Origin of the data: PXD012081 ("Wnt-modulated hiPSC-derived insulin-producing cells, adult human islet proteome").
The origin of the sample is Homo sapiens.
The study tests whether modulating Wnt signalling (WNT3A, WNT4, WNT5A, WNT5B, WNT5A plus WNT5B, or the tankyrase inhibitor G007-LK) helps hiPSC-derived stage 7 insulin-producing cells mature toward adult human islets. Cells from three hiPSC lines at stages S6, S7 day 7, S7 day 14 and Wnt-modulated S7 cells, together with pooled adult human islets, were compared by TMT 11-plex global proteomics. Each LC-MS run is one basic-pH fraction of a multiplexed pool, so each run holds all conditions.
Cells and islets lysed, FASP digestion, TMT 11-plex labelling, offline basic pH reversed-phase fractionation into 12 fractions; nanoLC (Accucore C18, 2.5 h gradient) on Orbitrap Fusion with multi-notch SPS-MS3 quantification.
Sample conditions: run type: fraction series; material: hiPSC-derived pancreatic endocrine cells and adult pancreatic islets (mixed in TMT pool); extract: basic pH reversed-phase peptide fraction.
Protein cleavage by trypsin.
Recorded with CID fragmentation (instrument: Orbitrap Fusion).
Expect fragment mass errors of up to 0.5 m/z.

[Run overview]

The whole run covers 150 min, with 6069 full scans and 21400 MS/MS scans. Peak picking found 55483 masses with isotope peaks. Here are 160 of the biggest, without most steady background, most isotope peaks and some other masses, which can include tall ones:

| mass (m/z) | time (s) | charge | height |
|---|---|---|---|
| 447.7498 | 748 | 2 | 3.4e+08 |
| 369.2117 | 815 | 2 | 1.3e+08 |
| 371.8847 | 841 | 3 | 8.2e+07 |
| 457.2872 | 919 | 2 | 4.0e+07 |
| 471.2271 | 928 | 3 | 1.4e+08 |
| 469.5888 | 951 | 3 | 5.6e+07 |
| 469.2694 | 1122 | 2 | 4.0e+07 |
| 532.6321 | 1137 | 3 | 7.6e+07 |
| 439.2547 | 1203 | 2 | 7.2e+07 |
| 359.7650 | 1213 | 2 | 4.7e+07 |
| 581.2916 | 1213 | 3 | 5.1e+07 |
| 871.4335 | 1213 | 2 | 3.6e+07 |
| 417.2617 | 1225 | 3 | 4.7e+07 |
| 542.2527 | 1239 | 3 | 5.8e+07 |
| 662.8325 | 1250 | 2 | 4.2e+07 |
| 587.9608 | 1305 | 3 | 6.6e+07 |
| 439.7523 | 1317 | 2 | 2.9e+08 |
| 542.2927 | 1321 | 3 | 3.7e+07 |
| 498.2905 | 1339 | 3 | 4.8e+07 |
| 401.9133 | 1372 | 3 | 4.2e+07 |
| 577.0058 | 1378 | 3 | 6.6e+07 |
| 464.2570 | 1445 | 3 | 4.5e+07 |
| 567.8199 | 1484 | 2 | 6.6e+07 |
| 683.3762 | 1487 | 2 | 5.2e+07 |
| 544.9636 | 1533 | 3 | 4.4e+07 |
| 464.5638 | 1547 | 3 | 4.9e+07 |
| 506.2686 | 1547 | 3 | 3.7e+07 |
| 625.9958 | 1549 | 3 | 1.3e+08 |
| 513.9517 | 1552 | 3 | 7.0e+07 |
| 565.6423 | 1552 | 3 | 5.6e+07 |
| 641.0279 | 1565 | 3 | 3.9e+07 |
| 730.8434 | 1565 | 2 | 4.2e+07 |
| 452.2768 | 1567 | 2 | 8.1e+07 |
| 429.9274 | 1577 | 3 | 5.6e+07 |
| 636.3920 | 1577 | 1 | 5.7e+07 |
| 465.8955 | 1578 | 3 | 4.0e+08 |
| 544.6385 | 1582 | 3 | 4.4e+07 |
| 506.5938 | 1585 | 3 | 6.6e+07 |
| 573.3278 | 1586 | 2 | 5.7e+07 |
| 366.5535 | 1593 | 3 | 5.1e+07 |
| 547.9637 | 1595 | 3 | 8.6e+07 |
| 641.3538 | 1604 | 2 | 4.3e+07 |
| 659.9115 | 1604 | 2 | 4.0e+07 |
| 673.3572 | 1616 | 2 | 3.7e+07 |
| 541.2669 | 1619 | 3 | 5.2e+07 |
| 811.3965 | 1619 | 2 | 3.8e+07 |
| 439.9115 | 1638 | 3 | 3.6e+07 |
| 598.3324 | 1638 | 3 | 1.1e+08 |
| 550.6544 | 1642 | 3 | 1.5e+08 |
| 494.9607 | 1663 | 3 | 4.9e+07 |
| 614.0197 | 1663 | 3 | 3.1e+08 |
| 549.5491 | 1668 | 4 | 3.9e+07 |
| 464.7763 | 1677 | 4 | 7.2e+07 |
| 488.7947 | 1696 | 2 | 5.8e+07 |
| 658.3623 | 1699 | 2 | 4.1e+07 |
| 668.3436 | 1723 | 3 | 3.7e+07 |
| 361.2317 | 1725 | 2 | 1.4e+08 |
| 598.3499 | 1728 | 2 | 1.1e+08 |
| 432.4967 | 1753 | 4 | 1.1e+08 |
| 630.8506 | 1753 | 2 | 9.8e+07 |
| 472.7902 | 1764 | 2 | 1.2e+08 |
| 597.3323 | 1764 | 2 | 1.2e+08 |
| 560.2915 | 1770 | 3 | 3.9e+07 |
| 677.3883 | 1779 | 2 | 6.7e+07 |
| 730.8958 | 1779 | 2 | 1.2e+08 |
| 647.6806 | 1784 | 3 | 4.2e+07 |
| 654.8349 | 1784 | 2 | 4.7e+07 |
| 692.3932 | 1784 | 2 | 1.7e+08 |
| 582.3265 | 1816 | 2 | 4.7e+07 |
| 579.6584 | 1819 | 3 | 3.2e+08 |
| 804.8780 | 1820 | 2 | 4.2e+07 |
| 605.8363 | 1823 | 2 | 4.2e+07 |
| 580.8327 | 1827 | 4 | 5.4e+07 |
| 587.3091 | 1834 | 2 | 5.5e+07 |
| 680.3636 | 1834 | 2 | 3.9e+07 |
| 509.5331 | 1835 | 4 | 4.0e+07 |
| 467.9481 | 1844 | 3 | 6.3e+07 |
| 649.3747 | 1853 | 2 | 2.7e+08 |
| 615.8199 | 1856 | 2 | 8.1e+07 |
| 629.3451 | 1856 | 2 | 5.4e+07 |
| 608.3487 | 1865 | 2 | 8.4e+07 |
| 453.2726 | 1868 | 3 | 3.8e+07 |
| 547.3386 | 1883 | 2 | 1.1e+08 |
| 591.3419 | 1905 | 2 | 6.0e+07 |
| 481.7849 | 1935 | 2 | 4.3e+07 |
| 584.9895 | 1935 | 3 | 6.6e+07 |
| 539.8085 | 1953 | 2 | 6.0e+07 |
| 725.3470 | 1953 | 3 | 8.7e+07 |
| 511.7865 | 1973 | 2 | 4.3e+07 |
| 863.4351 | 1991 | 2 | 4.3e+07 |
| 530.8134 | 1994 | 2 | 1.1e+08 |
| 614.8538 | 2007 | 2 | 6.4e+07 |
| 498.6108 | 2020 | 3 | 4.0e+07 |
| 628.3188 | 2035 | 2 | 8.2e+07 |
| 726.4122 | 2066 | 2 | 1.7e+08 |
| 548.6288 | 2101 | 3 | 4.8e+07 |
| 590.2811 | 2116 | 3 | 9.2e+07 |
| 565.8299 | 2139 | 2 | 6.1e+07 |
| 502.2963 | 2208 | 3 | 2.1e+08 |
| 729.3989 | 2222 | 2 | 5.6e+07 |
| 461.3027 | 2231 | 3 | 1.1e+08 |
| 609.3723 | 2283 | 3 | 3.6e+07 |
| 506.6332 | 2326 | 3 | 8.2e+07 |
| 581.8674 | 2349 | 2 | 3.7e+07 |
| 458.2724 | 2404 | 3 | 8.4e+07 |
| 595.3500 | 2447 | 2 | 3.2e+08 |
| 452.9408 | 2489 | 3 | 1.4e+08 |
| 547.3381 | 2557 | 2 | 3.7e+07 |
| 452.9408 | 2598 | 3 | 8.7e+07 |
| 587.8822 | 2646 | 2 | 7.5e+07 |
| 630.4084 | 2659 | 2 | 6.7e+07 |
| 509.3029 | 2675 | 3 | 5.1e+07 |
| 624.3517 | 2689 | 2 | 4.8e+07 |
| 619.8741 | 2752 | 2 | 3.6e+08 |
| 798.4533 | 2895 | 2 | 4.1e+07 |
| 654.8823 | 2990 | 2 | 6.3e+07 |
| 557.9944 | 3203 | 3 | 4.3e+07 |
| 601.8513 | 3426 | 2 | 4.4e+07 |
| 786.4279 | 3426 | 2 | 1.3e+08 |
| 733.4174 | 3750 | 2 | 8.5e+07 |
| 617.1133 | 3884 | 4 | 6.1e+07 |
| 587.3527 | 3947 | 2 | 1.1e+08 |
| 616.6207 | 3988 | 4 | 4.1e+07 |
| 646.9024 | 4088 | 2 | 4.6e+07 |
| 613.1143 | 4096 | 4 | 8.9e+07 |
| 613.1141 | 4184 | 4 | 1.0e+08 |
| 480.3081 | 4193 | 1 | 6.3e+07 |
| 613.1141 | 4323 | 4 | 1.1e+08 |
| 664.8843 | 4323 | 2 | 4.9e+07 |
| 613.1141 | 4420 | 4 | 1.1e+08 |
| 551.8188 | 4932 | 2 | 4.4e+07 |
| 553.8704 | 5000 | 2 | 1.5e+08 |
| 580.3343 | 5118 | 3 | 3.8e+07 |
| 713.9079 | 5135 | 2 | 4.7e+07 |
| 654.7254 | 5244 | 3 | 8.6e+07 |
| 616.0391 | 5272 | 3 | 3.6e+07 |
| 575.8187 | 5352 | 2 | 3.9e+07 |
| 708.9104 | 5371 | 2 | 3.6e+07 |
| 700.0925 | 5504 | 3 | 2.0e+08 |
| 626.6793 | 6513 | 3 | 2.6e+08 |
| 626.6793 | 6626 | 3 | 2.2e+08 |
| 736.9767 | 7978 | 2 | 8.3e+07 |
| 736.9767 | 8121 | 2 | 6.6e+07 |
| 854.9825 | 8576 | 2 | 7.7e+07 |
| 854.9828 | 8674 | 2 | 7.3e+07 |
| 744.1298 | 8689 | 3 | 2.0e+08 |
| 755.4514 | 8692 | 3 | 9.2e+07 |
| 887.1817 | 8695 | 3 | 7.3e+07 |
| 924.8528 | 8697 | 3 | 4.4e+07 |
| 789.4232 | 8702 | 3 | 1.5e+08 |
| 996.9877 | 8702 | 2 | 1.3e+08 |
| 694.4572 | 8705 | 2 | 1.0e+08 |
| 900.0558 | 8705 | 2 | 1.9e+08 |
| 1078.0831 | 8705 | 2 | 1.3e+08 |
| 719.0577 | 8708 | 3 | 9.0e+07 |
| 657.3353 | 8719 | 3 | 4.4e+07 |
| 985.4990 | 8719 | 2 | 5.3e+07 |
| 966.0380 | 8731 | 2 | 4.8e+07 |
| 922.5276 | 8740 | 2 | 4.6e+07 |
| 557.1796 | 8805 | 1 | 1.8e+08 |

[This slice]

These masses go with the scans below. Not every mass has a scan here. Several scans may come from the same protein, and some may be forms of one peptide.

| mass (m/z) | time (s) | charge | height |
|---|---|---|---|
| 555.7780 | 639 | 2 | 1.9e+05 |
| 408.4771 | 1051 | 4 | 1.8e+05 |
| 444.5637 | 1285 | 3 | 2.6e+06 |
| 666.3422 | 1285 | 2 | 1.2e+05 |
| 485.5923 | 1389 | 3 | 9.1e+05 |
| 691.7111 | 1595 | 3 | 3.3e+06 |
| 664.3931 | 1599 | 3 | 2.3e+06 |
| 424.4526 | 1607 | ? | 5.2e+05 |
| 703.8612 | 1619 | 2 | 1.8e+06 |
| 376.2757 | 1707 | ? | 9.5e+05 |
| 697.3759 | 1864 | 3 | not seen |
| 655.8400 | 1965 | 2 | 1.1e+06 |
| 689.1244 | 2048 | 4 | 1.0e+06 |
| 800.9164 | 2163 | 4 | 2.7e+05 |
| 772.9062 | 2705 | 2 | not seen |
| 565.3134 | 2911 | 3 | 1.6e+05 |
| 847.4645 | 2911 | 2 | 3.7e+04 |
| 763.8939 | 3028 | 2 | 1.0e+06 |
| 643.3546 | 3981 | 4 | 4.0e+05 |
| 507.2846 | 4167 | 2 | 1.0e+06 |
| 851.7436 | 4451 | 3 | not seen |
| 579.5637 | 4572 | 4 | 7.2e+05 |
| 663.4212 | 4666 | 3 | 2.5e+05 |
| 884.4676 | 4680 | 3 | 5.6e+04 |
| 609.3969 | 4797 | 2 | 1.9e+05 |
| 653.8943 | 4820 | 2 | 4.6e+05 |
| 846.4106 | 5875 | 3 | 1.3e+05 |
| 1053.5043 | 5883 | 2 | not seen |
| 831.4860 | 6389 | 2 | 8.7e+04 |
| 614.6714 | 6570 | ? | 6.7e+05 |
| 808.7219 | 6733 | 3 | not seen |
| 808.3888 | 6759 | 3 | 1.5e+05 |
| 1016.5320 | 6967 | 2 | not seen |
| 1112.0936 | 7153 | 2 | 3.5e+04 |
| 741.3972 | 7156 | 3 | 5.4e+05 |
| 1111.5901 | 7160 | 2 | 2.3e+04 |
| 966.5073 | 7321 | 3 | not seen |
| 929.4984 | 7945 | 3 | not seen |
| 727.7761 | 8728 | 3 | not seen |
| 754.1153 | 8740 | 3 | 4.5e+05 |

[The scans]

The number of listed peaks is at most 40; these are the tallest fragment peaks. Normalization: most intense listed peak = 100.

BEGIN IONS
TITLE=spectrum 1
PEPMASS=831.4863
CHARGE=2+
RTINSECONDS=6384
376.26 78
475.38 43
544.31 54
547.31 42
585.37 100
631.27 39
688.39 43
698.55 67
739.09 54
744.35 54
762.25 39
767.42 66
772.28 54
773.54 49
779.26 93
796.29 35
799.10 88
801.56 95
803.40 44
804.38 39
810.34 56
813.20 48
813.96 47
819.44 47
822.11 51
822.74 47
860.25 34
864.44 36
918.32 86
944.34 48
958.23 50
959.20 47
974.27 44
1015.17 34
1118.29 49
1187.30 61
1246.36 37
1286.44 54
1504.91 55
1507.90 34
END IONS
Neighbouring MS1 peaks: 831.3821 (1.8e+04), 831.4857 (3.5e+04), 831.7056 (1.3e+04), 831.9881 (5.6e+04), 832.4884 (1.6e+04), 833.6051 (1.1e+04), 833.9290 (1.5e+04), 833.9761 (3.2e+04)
Peptide call: (+229.16)-WQSITENVVK(+229.16)
Conf.: confident
Fragment matches:
  376.26 y1
  475.38 y2
  544.31 b2
  631.27 b3
  688.39 y4
  744.35 b4
  822.11 precursor-H2O^2+
  918.32 y6
  974.27 b6
  1118.29 y8
  1187.30 b8
  1246.36 y9
  1286.44 b9

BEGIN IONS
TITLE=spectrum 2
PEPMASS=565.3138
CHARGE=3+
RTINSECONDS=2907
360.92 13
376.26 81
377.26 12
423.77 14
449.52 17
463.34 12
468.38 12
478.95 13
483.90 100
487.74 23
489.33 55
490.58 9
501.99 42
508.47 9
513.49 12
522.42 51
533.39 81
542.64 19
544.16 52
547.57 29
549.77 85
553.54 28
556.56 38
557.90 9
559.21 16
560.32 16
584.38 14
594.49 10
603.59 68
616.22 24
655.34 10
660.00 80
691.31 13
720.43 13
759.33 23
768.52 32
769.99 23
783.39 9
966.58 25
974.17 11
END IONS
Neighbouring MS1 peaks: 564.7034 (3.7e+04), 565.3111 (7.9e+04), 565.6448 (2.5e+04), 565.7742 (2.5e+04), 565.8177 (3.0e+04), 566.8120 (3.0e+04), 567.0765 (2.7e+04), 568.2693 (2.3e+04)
Peptide call: (+229.16)-LSEAESQC(+57.02)ALK(+229.16)
Conf.: fairly confident
Fragment matches:
  376.26 y1
  377.26 y1 isotope
  423.77 b6^2+
  468.38 y6^2+
  487.74 b7^2+
  489.33 y2
  560.32 y3
  603.59 b9^2+
  660.00 b10^2+
  720.43 y4
  759.33 b5

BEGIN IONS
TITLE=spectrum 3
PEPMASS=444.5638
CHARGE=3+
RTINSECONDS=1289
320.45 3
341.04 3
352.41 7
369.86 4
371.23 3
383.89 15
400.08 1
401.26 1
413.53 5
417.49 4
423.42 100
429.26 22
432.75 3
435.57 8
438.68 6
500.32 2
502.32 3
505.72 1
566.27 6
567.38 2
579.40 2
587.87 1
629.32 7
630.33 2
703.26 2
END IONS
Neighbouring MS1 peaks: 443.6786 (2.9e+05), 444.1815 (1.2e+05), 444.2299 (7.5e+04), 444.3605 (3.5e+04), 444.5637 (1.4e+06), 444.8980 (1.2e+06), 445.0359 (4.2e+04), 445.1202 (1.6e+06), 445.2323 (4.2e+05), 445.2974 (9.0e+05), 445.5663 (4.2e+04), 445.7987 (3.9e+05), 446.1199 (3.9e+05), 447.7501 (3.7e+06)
Peptide call: (+229.16)-AQAEHMLM(+15.99)R
Conf.: fairly confident
Alternative assignments: (+229.16)-AQAEHM(+15.99)LMR, doubtful
These differ only in where the modification sits.
Fragment matches (top candidate):
  352.41 y5^2+
  383.89 b5^2+
  429.26 b2
  500.32 b3
  566.27 y4
  567.38 y4 isotope
  579.40 b8^2+
  629.32 b4
  630.33 b4 isotope

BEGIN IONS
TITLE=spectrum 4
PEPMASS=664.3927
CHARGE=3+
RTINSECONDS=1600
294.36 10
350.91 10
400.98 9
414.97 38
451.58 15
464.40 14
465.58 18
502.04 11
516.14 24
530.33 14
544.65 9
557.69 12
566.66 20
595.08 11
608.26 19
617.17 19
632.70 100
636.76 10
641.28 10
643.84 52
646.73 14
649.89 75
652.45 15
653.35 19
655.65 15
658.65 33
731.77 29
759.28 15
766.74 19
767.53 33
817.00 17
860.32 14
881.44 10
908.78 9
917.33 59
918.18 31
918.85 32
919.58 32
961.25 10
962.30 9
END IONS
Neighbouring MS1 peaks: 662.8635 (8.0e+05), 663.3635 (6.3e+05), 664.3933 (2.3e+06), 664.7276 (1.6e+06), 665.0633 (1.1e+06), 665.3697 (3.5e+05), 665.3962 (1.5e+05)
Peptide call: (+229.16)-K(+229.16)IQTTTTTQAVQGR
Conf.: confident
Fragment matches:
  294.36 b1^2+
  350.91 b2^2+
  414.97 b3^2+
  530.33 y5
  617.17 b7^2+
  641.28 y6-NH3
  646.73 y12^2+
  731.77 b9^2+
  759.28 y7
  766.74 b10^2+
  860.32 y8
  961.25 y9

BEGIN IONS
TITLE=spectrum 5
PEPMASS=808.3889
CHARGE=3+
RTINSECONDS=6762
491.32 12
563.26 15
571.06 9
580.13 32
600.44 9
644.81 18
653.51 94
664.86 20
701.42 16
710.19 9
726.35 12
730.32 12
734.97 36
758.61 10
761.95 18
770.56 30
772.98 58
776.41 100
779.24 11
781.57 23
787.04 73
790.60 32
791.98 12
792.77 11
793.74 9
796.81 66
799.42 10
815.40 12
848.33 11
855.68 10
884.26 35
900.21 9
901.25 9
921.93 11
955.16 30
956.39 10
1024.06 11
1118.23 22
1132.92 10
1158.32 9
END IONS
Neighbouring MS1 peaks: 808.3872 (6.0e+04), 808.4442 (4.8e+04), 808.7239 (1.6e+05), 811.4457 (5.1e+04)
Peptide call: (+229.16)-FNPLNTNQFYASSM(+15.99)EGTTR
Conf.: confident
Fragment matches:
  491.32 b2
  563.26 y5
  653.51 b9^2+
  701.42 b4
  710.19 y6
  734.97 b10^2+
  770.56 b11^2+
  779.24 y7-H2O
  815.40 b5
  848.33 b13-H2O^2+
  884.26 y8
  921.93 b14-H2O^2+
  955.16 y9
  1024.06 y18^2+ or b16^2+
  1118.23 y10

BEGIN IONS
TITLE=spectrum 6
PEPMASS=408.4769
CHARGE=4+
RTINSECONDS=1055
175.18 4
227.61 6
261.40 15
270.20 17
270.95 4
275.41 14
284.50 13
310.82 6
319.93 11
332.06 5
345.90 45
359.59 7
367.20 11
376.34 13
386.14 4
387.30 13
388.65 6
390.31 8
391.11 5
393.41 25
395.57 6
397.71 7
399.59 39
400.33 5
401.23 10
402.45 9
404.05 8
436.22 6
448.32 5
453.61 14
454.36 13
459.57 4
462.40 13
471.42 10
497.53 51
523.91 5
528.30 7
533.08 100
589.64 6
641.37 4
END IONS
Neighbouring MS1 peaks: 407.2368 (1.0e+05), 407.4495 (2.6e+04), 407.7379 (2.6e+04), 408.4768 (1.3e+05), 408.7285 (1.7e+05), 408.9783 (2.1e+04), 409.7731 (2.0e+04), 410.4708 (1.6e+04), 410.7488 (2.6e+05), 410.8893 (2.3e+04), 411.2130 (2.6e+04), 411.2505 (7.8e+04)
Peptide call: (+229.16)-HSLASSEYPVRR
Conf.: confident
Fragment matches:
  175.18 y1
  284.50 b3^2+
  319.93 b4^2+
  345.90 y5^2+
  367.20 b1
  393.41 y10^3+
  404.05 precursor-H2O^4+
  436.22 b2-H2O
  453.61 y7^2+
  462.40 b7-H2O^2+
  471.42 b7^2+
  497.53 y8^2+
  533.08 y9^2+

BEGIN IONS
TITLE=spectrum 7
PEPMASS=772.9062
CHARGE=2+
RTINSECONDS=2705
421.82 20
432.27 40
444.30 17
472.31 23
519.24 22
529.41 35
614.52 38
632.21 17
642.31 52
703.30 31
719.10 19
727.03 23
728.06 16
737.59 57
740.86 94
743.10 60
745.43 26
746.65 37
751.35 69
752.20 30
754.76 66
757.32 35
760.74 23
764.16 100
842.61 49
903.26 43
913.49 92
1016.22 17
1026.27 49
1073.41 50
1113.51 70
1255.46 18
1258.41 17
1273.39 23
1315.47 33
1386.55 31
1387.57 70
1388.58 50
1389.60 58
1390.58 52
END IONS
Peptide call: (+229.16)-GGQGLEAALSC(+57.02)PR
Conf.: confident
Fragment matches:
  432.27 y3
  444.30 a3
  472.31 b3
  519.24 y4
  529.41 b4
  632.21 y5
  642.31 b5
  703.30 y6
  764.16 precursor-H2O^2+
  903.26 y8
  913.49 b8
  1016.22 y9
  1073.41 y10
  1113.51 b10
  1255.46 b11-H2O
  1258.41 y12
  1273.39 b11

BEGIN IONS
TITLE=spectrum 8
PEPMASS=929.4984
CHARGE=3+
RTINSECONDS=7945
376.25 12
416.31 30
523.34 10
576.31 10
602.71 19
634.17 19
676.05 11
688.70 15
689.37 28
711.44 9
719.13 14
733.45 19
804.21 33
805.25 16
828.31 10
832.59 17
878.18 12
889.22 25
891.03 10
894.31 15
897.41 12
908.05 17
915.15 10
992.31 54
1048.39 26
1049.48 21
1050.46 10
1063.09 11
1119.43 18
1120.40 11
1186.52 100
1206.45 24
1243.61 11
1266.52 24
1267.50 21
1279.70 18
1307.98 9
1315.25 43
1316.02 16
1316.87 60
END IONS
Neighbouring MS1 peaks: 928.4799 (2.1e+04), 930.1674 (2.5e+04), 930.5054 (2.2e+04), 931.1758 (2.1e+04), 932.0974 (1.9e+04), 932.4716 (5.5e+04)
Peptide call: (+229.16)-AN(+0.98)C(+57.02)IDSTASAEAVFASEVK(+229.16)K(+229.16)
Conf.: confident
Fragment matches:
  376.25 y1
  416.31 b2
  576.31 b3
  676.05 b11^2+
  689.37 b4
  711.44 b12^2+
  719.13 y9^2+
  733.45 y2
  804.21 b5
  805.25 b5 isotope
  832.59 y3
  992.31 b7 or y15^2+
  1048.39 y5
  1119.43 y6
  1120.40 y6 isotope
  1186.52 y18^2+
  1206.45 b19^2+
  1243.61 y19^2+
  1266.52 y7
  1267.50 y7 isotope

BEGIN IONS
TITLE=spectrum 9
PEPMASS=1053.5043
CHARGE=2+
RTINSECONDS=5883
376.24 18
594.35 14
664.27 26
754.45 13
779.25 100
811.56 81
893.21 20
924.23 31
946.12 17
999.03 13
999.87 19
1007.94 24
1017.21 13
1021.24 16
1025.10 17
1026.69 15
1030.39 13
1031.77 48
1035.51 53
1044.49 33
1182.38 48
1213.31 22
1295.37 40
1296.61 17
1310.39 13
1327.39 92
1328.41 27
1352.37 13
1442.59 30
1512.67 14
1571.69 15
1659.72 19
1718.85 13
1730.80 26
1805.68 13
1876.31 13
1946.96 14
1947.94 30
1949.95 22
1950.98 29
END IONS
Peptide call: (+229.16)-ASFEN(+0.98)NC(+57.02)EIGC(+57.02)FAK(+229.16)
Conf.: fairly confident
Alternative assignments: (+229.16)-ASFENN(+0.98)C(+57.02)EIGC(+57.02)FAK(+229.16), doubtful
These differ only in where the modification sits.
Fragment matches (top candidate):
  376.24 y1
  594.35 y3
  664.27 b4
  754.45 y4
  779.25 b5
  811.56 y5
  893.21 b6
  924.23 y6
  1035.51 b7-H2O or y7-H2O
  1044.49 precursor-H2O^2+
  1182.38 b8
  1213.31 y8
  1295.37 b9
  1310.39 y9-NH3
  1327.39 y9
  1328.41 y9 isotope
  1352.37 b10
  1442.59 y10
  1512.67 b11
  1571.69 y11
  1659.72 b12
  1718.85 y12
  1730.80 b13
  1805.68 y13

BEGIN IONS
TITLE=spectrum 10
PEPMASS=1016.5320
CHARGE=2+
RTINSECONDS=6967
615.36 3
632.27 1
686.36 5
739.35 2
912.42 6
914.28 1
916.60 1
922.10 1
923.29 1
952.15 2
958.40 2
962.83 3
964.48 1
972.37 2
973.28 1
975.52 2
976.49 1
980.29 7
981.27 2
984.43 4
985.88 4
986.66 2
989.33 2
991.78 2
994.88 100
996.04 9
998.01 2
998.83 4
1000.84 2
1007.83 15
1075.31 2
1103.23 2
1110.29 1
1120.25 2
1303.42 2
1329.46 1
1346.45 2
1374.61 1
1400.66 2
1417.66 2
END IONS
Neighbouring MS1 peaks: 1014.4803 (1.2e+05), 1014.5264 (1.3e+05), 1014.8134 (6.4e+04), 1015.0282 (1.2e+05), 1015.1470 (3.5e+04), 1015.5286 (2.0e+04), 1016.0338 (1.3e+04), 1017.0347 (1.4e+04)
Peptide call: (+229.16)-FSSELEQ(+0.98)IELHNSIR
Conf.: doubtful
Alternative assignments: (+229.16)-TQNANQAASERLAAMAR, doubtful
The evidence is split between these peptides.
Fragment matches (top candidate):
  1007.83 precursor-H2O^2+

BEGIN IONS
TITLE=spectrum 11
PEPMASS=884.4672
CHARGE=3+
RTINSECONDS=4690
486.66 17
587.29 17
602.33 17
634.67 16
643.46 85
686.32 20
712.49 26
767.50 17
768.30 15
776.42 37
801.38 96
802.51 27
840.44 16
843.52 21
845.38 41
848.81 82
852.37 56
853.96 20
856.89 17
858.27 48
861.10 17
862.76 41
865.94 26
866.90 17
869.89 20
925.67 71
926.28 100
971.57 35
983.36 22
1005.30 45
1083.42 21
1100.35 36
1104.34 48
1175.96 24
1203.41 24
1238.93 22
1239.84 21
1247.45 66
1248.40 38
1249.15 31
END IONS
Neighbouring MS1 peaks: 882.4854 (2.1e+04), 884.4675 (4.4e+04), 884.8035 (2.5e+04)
Peptide call: (+229.16)-ANATVDGLEQGYVVC(+57.02)PSEK(+229.16)R
Conf.: confident
Fragment matches:
  587.29 b4
  602.33 y8^2+
  643.46 b11^2+
  686.32 b5
  712.49 y10^2+
  776.42 y11^2+
  801.38 b6
  802.51 b6 isotope
  845.38 y5
  858.27 b7
  926.28 y14^2+
  971.57 b8
  983.36 y15^2+
  1005.30 y6
  1083.42 y17^2+ or b9-NH3
  1100.35 b9
  1104.34 y7
  1175.96 y19^2+
  1203.41 y8
  1238.93 b19^2+

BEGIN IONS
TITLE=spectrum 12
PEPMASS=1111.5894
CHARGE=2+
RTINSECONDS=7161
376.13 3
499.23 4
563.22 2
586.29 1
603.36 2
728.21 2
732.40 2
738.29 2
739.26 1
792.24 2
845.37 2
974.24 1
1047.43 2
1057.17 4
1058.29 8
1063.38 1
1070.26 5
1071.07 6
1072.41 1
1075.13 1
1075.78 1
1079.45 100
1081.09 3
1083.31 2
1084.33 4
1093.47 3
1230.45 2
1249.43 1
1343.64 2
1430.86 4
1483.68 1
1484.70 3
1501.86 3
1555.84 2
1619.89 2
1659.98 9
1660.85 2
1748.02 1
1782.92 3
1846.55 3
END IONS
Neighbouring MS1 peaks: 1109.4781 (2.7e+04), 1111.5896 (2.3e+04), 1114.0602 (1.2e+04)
Peptide call: (+229.16)-M(+15.99)ADSAASLEQQLEQVK(+229.16)
Conf.: confident
Fragment matches:
  376.13 y1
  563.22 b3
  603.36 y3
  732.40 y4
  1093.47 a9
  1230.45 y8
  1430.86 y10
  1484.70 y11-NH3
  1501.86 y11
  1659.98 y13
  1660.85 y13 isotope

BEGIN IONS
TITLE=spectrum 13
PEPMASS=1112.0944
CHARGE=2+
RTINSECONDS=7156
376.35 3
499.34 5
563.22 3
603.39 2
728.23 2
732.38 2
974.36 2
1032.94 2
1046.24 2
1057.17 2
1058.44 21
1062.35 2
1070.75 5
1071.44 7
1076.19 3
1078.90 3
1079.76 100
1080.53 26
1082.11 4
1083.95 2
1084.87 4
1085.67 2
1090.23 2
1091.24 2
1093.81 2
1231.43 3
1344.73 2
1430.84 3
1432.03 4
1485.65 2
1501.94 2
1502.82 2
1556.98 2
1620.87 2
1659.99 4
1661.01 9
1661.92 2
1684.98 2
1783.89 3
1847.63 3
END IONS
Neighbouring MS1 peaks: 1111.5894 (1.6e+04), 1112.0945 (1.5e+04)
Compared with scan 12, this peptide measures about 1.01 Da heavier. Recurring here: scan 12's b3, y1, y3 and y4.
Peptide call: (+229.16)-M(+15.99)ADSAASLEQQ(+0.98)LEQVK(+229.16)
Conf.: tentative
Alternative assignments: (+229.16)-M(+15.99)ADSAASLEQ(+0.98)QLEQVK(+229.16), doubtful; (+229.16)-M(+15.99)ADSAASLEQQLEQVK(+229.16) picked at isotope +1, doubtful
The 1 Da shift has two readings: isotope or deamidation.
Fragment matches (top candidate):
  376.35 y1
  563.22 b3
  603.39 y3
  732.38 y4
  1432.03 y10
  1502.82 y11
  1620.87 b13
  1661.01 y13
  1661.92 y13 isotope

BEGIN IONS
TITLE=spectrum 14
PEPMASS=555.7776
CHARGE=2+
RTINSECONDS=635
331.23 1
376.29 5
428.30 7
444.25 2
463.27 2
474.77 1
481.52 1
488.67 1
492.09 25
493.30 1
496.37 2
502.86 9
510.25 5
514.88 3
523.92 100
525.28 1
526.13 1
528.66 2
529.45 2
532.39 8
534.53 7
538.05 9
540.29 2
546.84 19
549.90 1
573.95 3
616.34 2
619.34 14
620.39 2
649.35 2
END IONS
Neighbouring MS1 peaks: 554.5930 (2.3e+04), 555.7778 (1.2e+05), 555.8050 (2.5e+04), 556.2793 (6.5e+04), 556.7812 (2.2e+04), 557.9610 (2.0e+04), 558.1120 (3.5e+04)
Peptide call: unassigned

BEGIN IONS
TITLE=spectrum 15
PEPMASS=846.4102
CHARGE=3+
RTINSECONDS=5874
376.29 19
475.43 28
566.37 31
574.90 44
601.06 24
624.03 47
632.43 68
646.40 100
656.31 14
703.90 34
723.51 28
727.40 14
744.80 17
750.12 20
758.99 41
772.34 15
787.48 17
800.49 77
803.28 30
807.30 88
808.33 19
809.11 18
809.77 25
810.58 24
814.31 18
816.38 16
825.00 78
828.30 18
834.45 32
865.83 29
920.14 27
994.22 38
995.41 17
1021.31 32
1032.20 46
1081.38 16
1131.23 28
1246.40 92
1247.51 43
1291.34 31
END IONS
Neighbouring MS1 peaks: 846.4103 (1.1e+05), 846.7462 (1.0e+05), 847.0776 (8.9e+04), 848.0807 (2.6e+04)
Peptide call: (+229.16)-LMC(+57.02)SLC(+57.02)HC(+57.02)PGATIGC(+57.02)DVK(+229.16)
Conf.: confident
Fragment matches:
  376.29 y1
  566.37 b7^2+ or y9-H2O^2+
  574.90 y9^2+
  624.03 y10^2+
  646.40 b8^2+
  703.90 y11^2+
  723.51 b10^2+
  750.12 y4
  758.99 b11^2+
  772.34 y12^2+
  807.30 y5
  808.33 y5 isotope
  809.77 b12^2+
  834.45 b5
  865.83 b13^2+
  920.14 y6
  994.22 b6
  995.41 b6 isotope
  1021.31 y7
  1032.20 y16^2+ or b16^2+
  1081.38 b17^2+
  1131.23 b7
  1246.40 y10
  1247.51 y10 isotope
  1291.34 b8

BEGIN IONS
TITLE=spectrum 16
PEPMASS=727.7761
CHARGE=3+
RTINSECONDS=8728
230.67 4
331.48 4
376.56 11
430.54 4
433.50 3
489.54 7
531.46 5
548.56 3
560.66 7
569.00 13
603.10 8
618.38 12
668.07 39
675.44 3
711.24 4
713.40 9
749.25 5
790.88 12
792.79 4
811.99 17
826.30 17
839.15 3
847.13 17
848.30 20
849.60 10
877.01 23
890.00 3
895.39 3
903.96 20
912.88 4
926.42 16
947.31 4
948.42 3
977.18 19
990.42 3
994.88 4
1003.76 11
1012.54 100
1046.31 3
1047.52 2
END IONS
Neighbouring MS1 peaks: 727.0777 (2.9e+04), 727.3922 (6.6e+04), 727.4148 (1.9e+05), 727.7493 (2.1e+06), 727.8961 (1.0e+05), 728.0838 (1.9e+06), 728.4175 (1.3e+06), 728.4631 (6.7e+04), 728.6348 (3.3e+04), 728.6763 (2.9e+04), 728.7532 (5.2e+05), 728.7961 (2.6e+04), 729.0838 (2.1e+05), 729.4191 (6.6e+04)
Peptide call: (+229.16)-TASIFRGNQMK(+229.16)LK(+229.16)
Conf.: leaning
Fragment matches:
  331.48 b1
  376.56 y1
  668.07 b10^2+
  790.88 y9^2+
  847.13 b11^2+ or y10^2+
  903.96 b12^2+
  926.42 y12^2+

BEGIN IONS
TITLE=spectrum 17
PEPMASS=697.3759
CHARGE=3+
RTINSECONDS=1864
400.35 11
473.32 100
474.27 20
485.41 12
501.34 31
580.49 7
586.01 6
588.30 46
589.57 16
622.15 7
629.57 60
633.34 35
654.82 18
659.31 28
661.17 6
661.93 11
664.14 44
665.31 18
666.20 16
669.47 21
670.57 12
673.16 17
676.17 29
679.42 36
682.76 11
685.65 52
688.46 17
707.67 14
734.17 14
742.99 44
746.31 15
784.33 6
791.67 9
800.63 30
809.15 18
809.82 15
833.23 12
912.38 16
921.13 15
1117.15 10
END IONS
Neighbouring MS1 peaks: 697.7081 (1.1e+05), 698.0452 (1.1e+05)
Peptide call: (+229.16)-AVTPVSQGSNSSSADPK(+229.16)
Conf.: confident
Fragment matches:
  400.35 b2
  473.32 y2
  474.27 y2 isotope
  485.41 b8^2+
  501.34 b3
  586.01 b10^2+
  588.30 y3
  589.57 y10^2+
  629.57 b11^2+
  659.31 y4
  669.47 a5
  673.16 b12^2+
  679.42 b5-H2O
  688.46 y12-H2O^2+
  742.99 b14-H2O^2+
  746.31 y5
  784.33 b6
  800.63 b15-H2O^2+
  809.82 b15^2+
  833.23 y6
  912.38 b7

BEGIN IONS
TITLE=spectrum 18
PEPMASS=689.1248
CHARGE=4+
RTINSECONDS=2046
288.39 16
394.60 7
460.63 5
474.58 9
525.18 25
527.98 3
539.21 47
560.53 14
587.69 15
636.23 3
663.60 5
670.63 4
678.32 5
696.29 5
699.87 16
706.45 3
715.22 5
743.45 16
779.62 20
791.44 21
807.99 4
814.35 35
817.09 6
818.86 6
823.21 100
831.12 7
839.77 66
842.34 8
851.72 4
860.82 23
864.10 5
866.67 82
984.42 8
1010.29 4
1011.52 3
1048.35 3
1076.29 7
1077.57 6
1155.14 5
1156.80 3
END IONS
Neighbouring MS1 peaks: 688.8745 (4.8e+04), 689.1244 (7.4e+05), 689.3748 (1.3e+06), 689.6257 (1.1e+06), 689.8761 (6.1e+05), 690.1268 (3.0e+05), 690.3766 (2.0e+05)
Peptide call: (+229.16)-AK(+229.16)EC(+57.02)EPPSAGAAVTARPGQEIR
Conf.: confident
Fragment matches:
  288.39 y2
  474.58 b4^2+
  527.98 y16^3+
  539.21 b5^2+
  587.69 b6^2+
  636.23 b7^2+
  663.60 y13^2+
  715.22 b9^2+
  743.45 b10^2+
  814.35 b12^2+
  823.21 b20^3+
  839.77 y17^2+
  860.82 b21^3+
  864.10 b13^2+
  984.42 y19^2+
  1156.80 b6-NH3

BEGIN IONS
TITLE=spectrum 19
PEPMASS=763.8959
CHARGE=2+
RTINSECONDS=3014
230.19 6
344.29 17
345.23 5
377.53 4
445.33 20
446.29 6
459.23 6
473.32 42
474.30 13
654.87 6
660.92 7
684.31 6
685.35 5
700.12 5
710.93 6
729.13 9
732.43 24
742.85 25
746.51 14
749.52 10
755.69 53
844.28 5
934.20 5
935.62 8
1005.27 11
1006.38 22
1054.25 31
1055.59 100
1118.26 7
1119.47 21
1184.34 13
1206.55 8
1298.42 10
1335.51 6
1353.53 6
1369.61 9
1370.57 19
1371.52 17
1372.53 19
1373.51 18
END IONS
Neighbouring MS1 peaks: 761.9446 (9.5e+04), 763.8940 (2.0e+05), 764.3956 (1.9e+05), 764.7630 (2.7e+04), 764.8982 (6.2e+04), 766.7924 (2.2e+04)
Peptide call: (+229.16)-NEPNSYAISFR
Conf.: confident
Fragment matches:
  344.29 b1
  445.33 a2
  473.32 b2
  474.30 b2 isotope
  684.31 b4
  755.69 precursor-NH3^2+
  934.20 b6
  1005.27 b7
  1054.25 y9
  1118.26 b8
  1335.51 b10-NH3

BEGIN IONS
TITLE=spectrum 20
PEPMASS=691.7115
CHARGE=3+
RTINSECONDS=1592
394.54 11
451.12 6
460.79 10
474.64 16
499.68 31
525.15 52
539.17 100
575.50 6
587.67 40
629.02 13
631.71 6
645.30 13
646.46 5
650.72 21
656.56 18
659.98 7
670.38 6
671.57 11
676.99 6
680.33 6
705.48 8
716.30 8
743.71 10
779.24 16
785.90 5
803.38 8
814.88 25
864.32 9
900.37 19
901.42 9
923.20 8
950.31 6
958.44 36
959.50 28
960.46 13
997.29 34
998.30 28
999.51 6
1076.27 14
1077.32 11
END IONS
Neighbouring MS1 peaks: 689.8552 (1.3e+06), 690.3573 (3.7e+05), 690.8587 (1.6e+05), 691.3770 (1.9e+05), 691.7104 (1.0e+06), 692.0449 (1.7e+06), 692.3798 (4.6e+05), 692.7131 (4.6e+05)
Against scan 18, the neutral mass is about 680.36 Da lighter. The peaks in common include that scan's b4^2+, b5^2+, b6^2+, b10^2+ and b13^2+. Moved by the same mass, divided by the ion's charge: that scan's y17^2+ to 499.68 (y11^2+ here).
Peptide call: (+229.16)-AK(+229.16)EC(+57.02)EPPSAGAAVTAR
Conf.: confident
Fragment matches:
  394.54 b3^2+
  451.12 y10^2+
  474.64 b4^2+
  499.68 y11^2+
  539.17 b5^2+
  587.67 b6^2+
  645.30 y7
  646.46 y7 isotope
  670.38 b8-H2O^2+
  716.30 y8
  743.71 b10^2+
  779.24 b11^2+
  803.38 y9
  814.88 b12^2+
  864.32 b13^2+
  900.37 y10
  901.42 y10 isotope
  997.29 y11
  1076.27 b5
  1077.32 b5 isotope

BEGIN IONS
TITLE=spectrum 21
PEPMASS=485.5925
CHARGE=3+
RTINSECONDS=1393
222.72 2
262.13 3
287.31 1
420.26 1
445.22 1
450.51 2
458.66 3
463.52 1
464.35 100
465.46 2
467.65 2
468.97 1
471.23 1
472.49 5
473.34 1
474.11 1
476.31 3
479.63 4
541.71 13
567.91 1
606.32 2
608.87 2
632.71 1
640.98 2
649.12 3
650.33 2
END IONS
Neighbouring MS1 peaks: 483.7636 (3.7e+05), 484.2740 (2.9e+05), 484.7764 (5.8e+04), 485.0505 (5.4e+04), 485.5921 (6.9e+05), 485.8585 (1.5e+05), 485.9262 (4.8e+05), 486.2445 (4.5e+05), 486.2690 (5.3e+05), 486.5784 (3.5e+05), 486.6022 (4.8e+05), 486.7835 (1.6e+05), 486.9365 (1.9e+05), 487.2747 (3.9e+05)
Peptide call: (+229.16)-GYGVM(+15.99)EEIRR
Conf.: fairly confident
Fragment matches:
  640.98 b9^2+

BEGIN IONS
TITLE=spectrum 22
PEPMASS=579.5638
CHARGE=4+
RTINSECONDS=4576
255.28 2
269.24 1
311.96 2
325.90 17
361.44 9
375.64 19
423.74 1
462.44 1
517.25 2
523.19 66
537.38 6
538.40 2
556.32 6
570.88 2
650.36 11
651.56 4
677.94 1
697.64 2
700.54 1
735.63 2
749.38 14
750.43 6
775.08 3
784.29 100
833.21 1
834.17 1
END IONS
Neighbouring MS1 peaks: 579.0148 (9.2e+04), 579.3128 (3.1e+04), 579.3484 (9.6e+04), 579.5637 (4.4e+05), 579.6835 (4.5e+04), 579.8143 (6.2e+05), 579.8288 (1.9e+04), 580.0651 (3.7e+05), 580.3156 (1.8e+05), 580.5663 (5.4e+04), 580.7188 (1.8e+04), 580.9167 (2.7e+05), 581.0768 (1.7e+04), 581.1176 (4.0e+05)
Peptide call: (+229.16)-HGLLVPN(+0.98)NTTDQELQHIR
Conf.: tentative
Alternative assignments: (+229.16)-HGLLVPNN(+0.98)TTDQELQHIR, doubtful
These differ only in where the modification sits.
Fragment matches (top candidate):
  325.90 b4^2+
  375.64 b5^2+
  523.19 y13^3+
  537.38 b3
  538.40 b3 isotope
  650.36 b4
  735.63 y12^2+
  749.38 b5
  750.43 b5 isotope
  784.29 y13^2+

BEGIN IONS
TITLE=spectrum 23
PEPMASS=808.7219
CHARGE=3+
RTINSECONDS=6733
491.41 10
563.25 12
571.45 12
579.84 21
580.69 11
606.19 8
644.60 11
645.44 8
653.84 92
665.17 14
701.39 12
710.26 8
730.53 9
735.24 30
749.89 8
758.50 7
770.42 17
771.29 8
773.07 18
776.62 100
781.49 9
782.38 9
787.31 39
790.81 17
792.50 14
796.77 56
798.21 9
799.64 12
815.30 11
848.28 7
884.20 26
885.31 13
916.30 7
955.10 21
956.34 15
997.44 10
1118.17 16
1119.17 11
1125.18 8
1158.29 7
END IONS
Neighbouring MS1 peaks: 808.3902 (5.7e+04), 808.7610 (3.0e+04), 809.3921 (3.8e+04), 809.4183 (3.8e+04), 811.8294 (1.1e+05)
Peptide call: (+229.16)-FNPLNTNQFYASSM(+15.99)EGTTR picked at isotope +1
Conf.: confident
Fragment matches:
  563.25 y5
  579.84 b8^2+
  653.84 b9^2+
  701.39 b4
  710.26 y6
  735.24 b10^2+
  770.42 b11^2+
  787.31 a5
  798.21 b5-NH3
  815.30 b5
  848.28 b13-H2O^2+
  884.20 y8
  885.31 y8 isotope
  916.30 b6
  955.10 y9
  1118.17 y10
  1119.17 y10 isotope
  1125.18 b18^2+
  1158.29 b8

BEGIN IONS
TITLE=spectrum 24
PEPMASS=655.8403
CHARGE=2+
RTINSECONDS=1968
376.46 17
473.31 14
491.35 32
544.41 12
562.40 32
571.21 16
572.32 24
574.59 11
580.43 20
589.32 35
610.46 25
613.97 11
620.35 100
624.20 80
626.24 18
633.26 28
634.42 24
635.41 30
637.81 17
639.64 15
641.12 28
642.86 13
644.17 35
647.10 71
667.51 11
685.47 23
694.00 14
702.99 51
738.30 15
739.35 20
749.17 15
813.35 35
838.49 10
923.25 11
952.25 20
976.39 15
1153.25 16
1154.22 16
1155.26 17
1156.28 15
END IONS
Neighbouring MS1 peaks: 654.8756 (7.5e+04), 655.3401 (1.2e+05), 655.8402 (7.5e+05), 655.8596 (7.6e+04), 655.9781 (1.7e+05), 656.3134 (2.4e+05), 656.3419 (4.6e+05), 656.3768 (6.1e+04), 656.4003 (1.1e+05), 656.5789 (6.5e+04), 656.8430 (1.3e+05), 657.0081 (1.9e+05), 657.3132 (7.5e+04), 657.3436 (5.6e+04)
Peptide call: (+229.16)-ENVLQYC(+57.02)R
Conf.: confident
Fragment matches:
  473.31 b2
  544.41 a3
  572.32 b3
  626.24 y4
  647.10 precursor-H2O^2+
  685.47 b4
  739.35 y5
  813.35 b5
  838.49 y6
  976.39 b6

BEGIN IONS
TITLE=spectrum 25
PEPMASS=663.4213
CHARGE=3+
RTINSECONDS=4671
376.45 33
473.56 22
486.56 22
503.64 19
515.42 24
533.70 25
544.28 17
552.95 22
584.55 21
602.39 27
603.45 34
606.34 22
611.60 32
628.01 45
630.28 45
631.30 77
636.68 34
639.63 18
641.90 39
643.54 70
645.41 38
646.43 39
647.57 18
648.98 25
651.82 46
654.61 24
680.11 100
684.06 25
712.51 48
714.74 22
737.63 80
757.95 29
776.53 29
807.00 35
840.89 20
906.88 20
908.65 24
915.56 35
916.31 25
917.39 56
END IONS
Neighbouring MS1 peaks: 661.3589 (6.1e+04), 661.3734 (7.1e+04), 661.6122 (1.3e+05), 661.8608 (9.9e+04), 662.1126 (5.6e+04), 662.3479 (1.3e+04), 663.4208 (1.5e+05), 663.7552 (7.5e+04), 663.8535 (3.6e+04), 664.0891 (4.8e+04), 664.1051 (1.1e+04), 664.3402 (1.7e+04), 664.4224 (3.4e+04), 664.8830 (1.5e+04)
Peptide call: (+229.16)-ERN(+0.98)GLSLAALK(+229.16)K(+229.16)
Conf.: tentative
Fragment matches:
  376.45 y1
  515.42 b2
  544.28 y11^3+
  602.39 a3
  630.28 b3
  651.82 y8^2+
  680.11 y9^2+
  737.63 y10^2+
  807.00 b11^2+
  917.39 y4

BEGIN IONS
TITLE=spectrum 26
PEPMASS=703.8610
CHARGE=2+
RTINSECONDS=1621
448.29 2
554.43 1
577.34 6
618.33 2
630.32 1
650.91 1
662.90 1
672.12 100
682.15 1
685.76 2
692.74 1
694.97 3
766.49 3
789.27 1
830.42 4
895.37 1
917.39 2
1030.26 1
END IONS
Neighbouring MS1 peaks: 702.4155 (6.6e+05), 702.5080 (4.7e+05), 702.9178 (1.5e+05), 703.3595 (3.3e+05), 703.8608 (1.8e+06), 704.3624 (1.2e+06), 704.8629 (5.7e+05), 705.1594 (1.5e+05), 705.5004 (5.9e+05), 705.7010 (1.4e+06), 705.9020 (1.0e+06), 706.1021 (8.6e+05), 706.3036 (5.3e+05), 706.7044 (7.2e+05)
Peptide call: (+229.16)-M(+15.99)LGAPDESSVR
Conf.: fairly confident
Fragment matches:
  577.34 y5
  694.97 precursor-H2O^2+
  830.42 b6

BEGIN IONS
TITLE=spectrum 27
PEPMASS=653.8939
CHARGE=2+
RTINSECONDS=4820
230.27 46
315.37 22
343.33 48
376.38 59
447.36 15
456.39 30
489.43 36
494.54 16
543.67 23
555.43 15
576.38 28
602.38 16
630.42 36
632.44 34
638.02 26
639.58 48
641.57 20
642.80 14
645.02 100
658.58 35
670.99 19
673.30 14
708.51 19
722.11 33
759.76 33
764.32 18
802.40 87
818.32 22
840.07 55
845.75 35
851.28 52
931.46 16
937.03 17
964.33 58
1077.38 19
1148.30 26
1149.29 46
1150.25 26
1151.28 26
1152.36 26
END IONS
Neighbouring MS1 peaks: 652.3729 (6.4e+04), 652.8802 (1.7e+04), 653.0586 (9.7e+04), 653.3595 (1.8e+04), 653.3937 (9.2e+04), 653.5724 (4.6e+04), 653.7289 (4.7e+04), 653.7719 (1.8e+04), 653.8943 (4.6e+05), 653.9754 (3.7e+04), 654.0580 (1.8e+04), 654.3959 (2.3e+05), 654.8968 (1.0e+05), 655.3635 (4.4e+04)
Peptide call: (+229.16)-LLSDC(+57.02)LK(+229.16)
Conf.: confident
Fragment matches:
  315.37 a1
  343.33 b1
  376.38 y1
  456.39 b2
  489.43 y2
  543.67 b3
  645.02 precursor-H2O^2+
  658.58 b4
  764.32 y4
  818.32 b5
  851.28 y5
  931.46 b6
  964.33 y6

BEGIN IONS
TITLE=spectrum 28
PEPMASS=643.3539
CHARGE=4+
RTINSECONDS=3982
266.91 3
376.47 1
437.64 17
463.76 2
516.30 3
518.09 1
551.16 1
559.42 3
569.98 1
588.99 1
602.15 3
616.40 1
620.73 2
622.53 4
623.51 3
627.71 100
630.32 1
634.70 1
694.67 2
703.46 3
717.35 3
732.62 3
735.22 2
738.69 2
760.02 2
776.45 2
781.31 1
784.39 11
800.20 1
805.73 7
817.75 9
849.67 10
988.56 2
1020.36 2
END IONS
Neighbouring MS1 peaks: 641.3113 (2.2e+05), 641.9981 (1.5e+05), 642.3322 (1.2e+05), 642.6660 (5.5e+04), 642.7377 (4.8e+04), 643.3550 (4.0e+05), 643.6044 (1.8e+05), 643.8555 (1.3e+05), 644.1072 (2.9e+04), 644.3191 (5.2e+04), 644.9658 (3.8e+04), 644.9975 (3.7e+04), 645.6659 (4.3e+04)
Peptide call: (+229.16)-M(+15.99)SSSEEESK(+229.16)IDLLDRK(+229.16)
Conf.: confident
Fragment matches:
  437.64 y5^2+
  602.15 y11^3+
  849.67 b11^2+
  1020.36 b14^2+

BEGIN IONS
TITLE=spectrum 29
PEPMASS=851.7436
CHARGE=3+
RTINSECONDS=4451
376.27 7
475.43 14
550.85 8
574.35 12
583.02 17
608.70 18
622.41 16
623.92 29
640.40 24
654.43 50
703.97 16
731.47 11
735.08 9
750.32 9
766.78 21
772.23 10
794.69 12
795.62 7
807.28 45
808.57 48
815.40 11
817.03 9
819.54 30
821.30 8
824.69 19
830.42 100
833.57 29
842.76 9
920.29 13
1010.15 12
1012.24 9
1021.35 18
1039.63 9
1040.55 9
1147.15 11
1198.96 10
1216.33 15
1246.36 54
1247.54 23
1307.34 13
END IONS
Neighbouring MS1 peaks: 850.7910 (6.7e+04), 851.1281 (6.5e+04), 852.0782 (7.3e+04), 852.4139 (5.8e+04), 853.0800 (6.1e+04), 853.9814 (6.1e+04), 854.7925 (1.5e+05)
Against scan 15, this peptide measures about 16.00 Da heavier. Shared peaks include that scan's y4, y5, y6, y7, y10, y10^2+, y11^2+ and y12^2+. Shifted by that mass, divided by the ion's charge: scan 15's b6 to 1010.15, b8 to 1307.34, b8^2+ to 654.43, b11^2+ to 766.78.
Peptide call: (+229.16)-LM(+15.99)C(+57.02)SLC(+57.02)HC(+57.02)PGATIGC(+57.02)DVK(+229.16)
Conf.: confident
Fragment matches:
  376.27 y1
  574.35 b7^2+
  623.92 y10^2+
  654.43 b8^2+
  703.97 y11^2+
  731.47 b10^2+ or y17-H2O^3+
  750.32 y4
  766.78 b11^2+
  772.23 y12^2+
  807.28 y5
  817.03 b12^2+
  920.29 y6
  1010.15 b6
  1021.35 y7
  1039.63 b16^2+
  1246.36 y10
  1247.54 y10 isotope
  1307.34 b8

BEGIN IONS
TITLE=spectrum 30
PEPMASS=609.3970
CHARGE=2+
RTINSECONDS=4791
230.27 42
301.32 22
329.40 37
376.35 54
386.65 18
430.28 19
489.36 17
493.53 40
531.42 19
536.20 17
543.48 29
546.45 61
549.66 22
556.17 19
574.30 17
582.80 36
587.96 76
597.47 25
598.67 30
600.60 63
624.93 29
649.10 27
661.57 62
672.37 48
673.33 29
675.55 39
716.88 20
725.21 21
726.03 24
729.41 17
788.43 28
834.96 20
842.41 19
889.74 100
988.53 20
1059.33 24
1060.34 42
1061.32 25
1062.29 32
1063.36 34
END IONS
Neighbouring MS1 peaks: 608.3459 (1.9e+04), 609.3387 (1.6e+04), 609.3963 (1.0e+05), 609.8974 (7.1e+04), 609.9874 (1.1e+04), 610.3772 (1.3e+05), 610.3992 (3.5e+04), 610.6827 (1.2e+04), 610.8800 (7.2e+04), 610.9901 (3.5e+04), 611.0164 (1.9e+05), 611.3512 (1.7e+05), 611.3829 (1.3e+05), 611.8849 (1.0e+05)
Peptide call: (+229.16)-VTLEGLK(+229.16)
Conf.: confident
Fragment matches:
  301.32 a1
  329.40 b1
  376.35 y1
  430.28 b2
  489.36 y2
  543.48 b3
  546.45 y3
  600.60 precursor-H2O^2+
  672.37 b4
  675.55 y4
  729.41 b5
  788.43 y5
  842.41 b6
  889.74 y6

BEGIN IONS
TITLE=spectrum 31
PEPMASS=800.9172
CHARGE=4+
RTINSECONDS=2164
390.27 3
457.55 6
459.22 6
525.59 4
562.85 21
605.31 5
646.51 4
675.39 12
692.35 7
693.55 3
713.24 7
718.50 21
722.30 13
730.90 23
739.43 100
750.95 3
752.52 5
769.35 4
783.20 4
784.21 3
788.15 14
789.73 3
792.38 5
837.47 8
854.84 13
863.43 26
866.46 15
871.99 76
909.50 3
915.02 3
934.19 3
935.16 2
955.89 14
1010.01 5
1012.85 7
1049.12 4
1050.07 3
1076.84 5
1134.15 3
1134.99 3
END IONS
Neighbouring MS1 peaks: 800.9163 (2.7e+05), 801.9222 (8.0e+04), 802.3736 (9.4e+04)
Peptide call: (+229.16)-NDPK(+229.16)PLPQQPPAPANQDQNSSQNTR
Conf.: fairly confident
Fragment matches:
  390.27 y3
  459.22 b2
  605.31 y5
  646.51 y11^2+
  675.39 y6-NH3 or b8^2+
  692.35 y6
  693.55 y6 isotope
  871.99 b12^2+
  955.89 b14^2+
  1012.85 b15^2+
  1076.84 b16^2+
  1134.15 b17^2+

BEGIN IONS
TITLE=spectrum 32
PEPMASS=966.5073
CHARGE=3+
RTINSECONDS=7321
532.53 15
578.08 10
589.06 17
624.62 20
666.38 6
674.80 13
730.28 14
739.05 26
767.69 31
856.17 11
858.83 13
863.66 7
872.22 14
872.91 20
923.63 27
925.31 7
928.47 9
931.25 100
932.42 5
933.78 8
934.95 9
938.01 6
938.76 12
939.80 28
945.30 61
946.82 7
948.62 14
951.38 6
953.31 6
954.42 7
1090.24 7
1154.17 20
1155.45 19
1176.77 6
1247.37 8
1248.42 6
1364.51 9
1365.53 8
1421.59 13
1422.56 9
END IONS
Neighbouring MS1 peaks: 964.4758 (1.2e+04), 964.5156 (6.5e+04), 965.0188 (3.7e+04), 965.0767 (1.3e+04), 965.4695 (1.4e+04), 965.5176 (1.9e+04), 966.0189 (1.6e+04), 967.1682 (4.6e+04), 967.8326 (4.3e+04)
Peptide call: (+229.16)-K(+229.16)QNAYIATQGPLPETM(+15.99)GDFWR
Conf.: fairly confident
Fragment matches:
  532.53 b5^2+
  589.06 b6^2+
  624.62 b7^2+
  674.80 b8^2+
  739.05 b9^2+
  767.69 b10^2+
  863.66 b12-H2O^2+
  872.91 b12^2+
  928.47 y7
  1176.77 b6
  1364.51 y11
  1365.53 y11 isotope
  1421.59 y12
  1422.56 y12 isotope

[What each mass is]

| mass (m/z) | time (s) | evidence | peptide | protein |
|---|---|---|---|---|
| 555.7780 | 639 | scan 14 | unknown | - |
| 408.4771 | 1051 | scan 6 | (+229.16)-HSLASSEYPVRR | GALK1 |
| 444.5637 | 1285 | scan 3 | (+229.16)-AQAEHMLM(+15.99)R (site uncertain) | PLCG1 |
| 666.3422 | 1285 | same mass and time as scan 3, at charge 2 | (+229.16)-AQAEHMLM(+15.99)R (site uncertain) | PLCG1 |
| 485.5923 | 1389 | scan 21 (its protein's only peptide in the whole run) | (+229.16)-GYGVM(+15.99)EEIRR | KLHL18 (rests on one peptide) |
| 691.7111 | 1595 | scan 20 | (+229.16)-AK(+229.16)EC(+57.02)EPPSAGAAVTAR | LNPK |
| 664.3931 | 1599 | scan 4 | (+229.16)-K(+229.16)IQTTTTTQAVQGR | NBEA |
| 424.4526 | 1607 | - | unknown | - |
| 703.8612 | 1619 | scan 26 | (+229.16)-M(+15.99)LGAPDESSVR | KIF21A |
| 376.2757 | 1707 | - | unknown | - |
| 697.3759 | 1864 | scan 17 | (+229.16)-AVTPVSQGSNSSSADPK(+229.16) | BCL9 |
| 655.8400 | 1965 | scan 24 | (+229.16)-ENVLQYC(+57.02)R | MKI67 |
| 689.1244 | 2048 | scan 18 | (+229.16)-AK(+229.16)EC(+57.02)EPPSAGAAVTARPGQEIR | LNPK |
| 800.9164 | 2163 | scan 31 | (+229.16)-NDPK(+229.16)PLPQQPPAPANQDQNSSQNTR | BCL9 |
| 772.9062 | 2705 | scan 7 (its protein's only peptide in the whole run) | (+229.16)-GGQGLEAALSC(+57.02)PR | FASTK (rests on one peptide) |
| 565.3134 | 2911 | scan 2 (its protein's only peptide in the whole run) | (+229.16)-LSEAESQC(+57.02)ALK(+229.16) | EVI5 (rests on one peptide) |
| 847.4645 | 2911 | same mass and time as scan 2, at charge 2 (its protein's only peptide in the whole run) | (+229.16)-LSEAESQC(+57.02)ALK(+229.16) | EVI5 (rests on one peptide) |
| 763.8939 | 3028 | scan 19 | (+229.16)-NEPNSYAISFR | PLCG1 |
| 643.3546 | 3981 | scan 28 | (+229.16)-M(+15.99)SSSEEESK(+229.16)IDLLDRK(+229.16) | YARS1 |
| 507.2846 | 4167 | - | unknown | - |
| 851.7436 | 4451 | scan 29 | (+229.16)-LM(+15.99)C(+57.02)SLC(+57.02)HC(+57.02)PGATIGC(+57.02)DVK(+229.16) | PHF6 |
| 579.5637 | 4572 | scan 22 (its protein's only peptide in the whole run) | (+229.16)-HGLLVPN(+0.98)NTTDQELQHIR (uncertain) | EIF6, if the peptide is right (rests on one peptide) |
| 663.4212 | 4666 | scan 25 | (+229.16)-ERN(+0.98)GLSLAALK(+229.16)K(+229.16) (uncertain) | H1-5, if the peptide is right |
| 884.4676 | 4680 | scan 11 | (+229.16)-ANATVDGLEQGYVVC(+57.02)PSEK(+229.16)R | DDX18 |
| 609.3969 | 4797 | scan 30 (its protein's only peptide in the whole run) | (+229.16)-VTLEGLK(+229.16) | SPECC1 (rests on one peptide) |
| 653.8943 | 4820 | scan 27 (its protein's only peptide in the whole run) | (+229.16)-LLSDC(+57.02)LK(+229.16) | ARAF (rests on one peptide) |
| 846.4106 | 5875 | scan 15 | (+229.16)-LMC(+57.02)SLC(+57.02)HC(+57.02)PGATIGC(+57.02)DVK(+229.16) | PHF6 |
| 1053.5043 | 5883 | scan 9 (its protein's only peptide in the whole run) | (+229.16)-ASFEN(+0.98)NC(+57.02)EIGC(+57.02)FAK(+229.16) (site uncertain) | EIF6 (rests on one peptide) |
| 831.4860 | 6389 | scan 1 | (+229.16)-WQSITENVVK(+229.16) | SMG1 |
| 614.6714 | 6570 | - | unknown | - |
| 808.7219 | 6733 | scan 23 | (+229.16)-FNPLNTNQFYASSM(+15.99)EGTTR picked at isotope +1 | DDB2 |
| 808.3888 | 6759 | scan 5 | (+229.16)-FNPLNTNQFYASSM(+15.99)EGTTR | DDB2 |
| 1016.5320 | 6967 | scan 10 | (+229.16)-FSSELEQ(+0.98)IELHNSIR (only a guess) | TMA16, if the peptide is right |
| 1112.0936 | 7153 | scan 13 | (+229.16)-M(+15.99)ADSAASLEQQ(+0.98)LEQVK(+229.16) (uncertain) | GOLGA3 |
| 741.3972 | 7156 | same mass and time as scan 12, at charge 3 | (+229.16)-M(+15.99)ADSAASLEQQLEQVK(+229.16) | GOLGA3 |
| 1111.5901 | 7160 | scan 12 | (+229.16)-M(+15.99)ADSAASLEQQLEQVK(+229.16) | GOLGA3 |
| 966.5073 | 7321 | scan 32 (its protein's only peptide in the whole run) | (+229.16)-K(+229.16)QNAYIATQGPLPETM(+15.99)GDFWR | PTPRF (rests on one peptide) |
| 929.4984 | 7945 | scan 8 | (+229.16)-AN(+0.98)C(+57.02)IDSTASAEAVFASEVK(+229.16)K(+229.16) | FBL |
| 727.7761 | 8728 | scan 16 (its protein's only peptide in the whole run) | (+229.16)-TASIFRGNQMK(+229.16)LK(+229.16) (uncertain) | ZYG11A, if the peptide is right (rests on one peptide) |
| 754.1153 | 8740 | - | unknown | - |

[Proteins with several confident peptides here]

- Scans 3 and 19: 2 peptides of 1-phosphatidylinositol 4,5-bisphosphate phosphodiesterase gamma-1 (PLCG1, P19174). These scans cover residues 676-684 and 697-707 of its 1290 residues.
- Scans 17 and 31: 2 peptides of B-cell CLL/lymphoma 9 protein (BCL9, O00512). These scans cover residues 229-253 and 313-329 of its 1426 residues.
- Scans 18 and 20: 2 peptides of Endoplasmic reticulum junction formation protein lunapark (LNPK, Q9C0E8). These scans cover residues 146-167 of its 428 residues.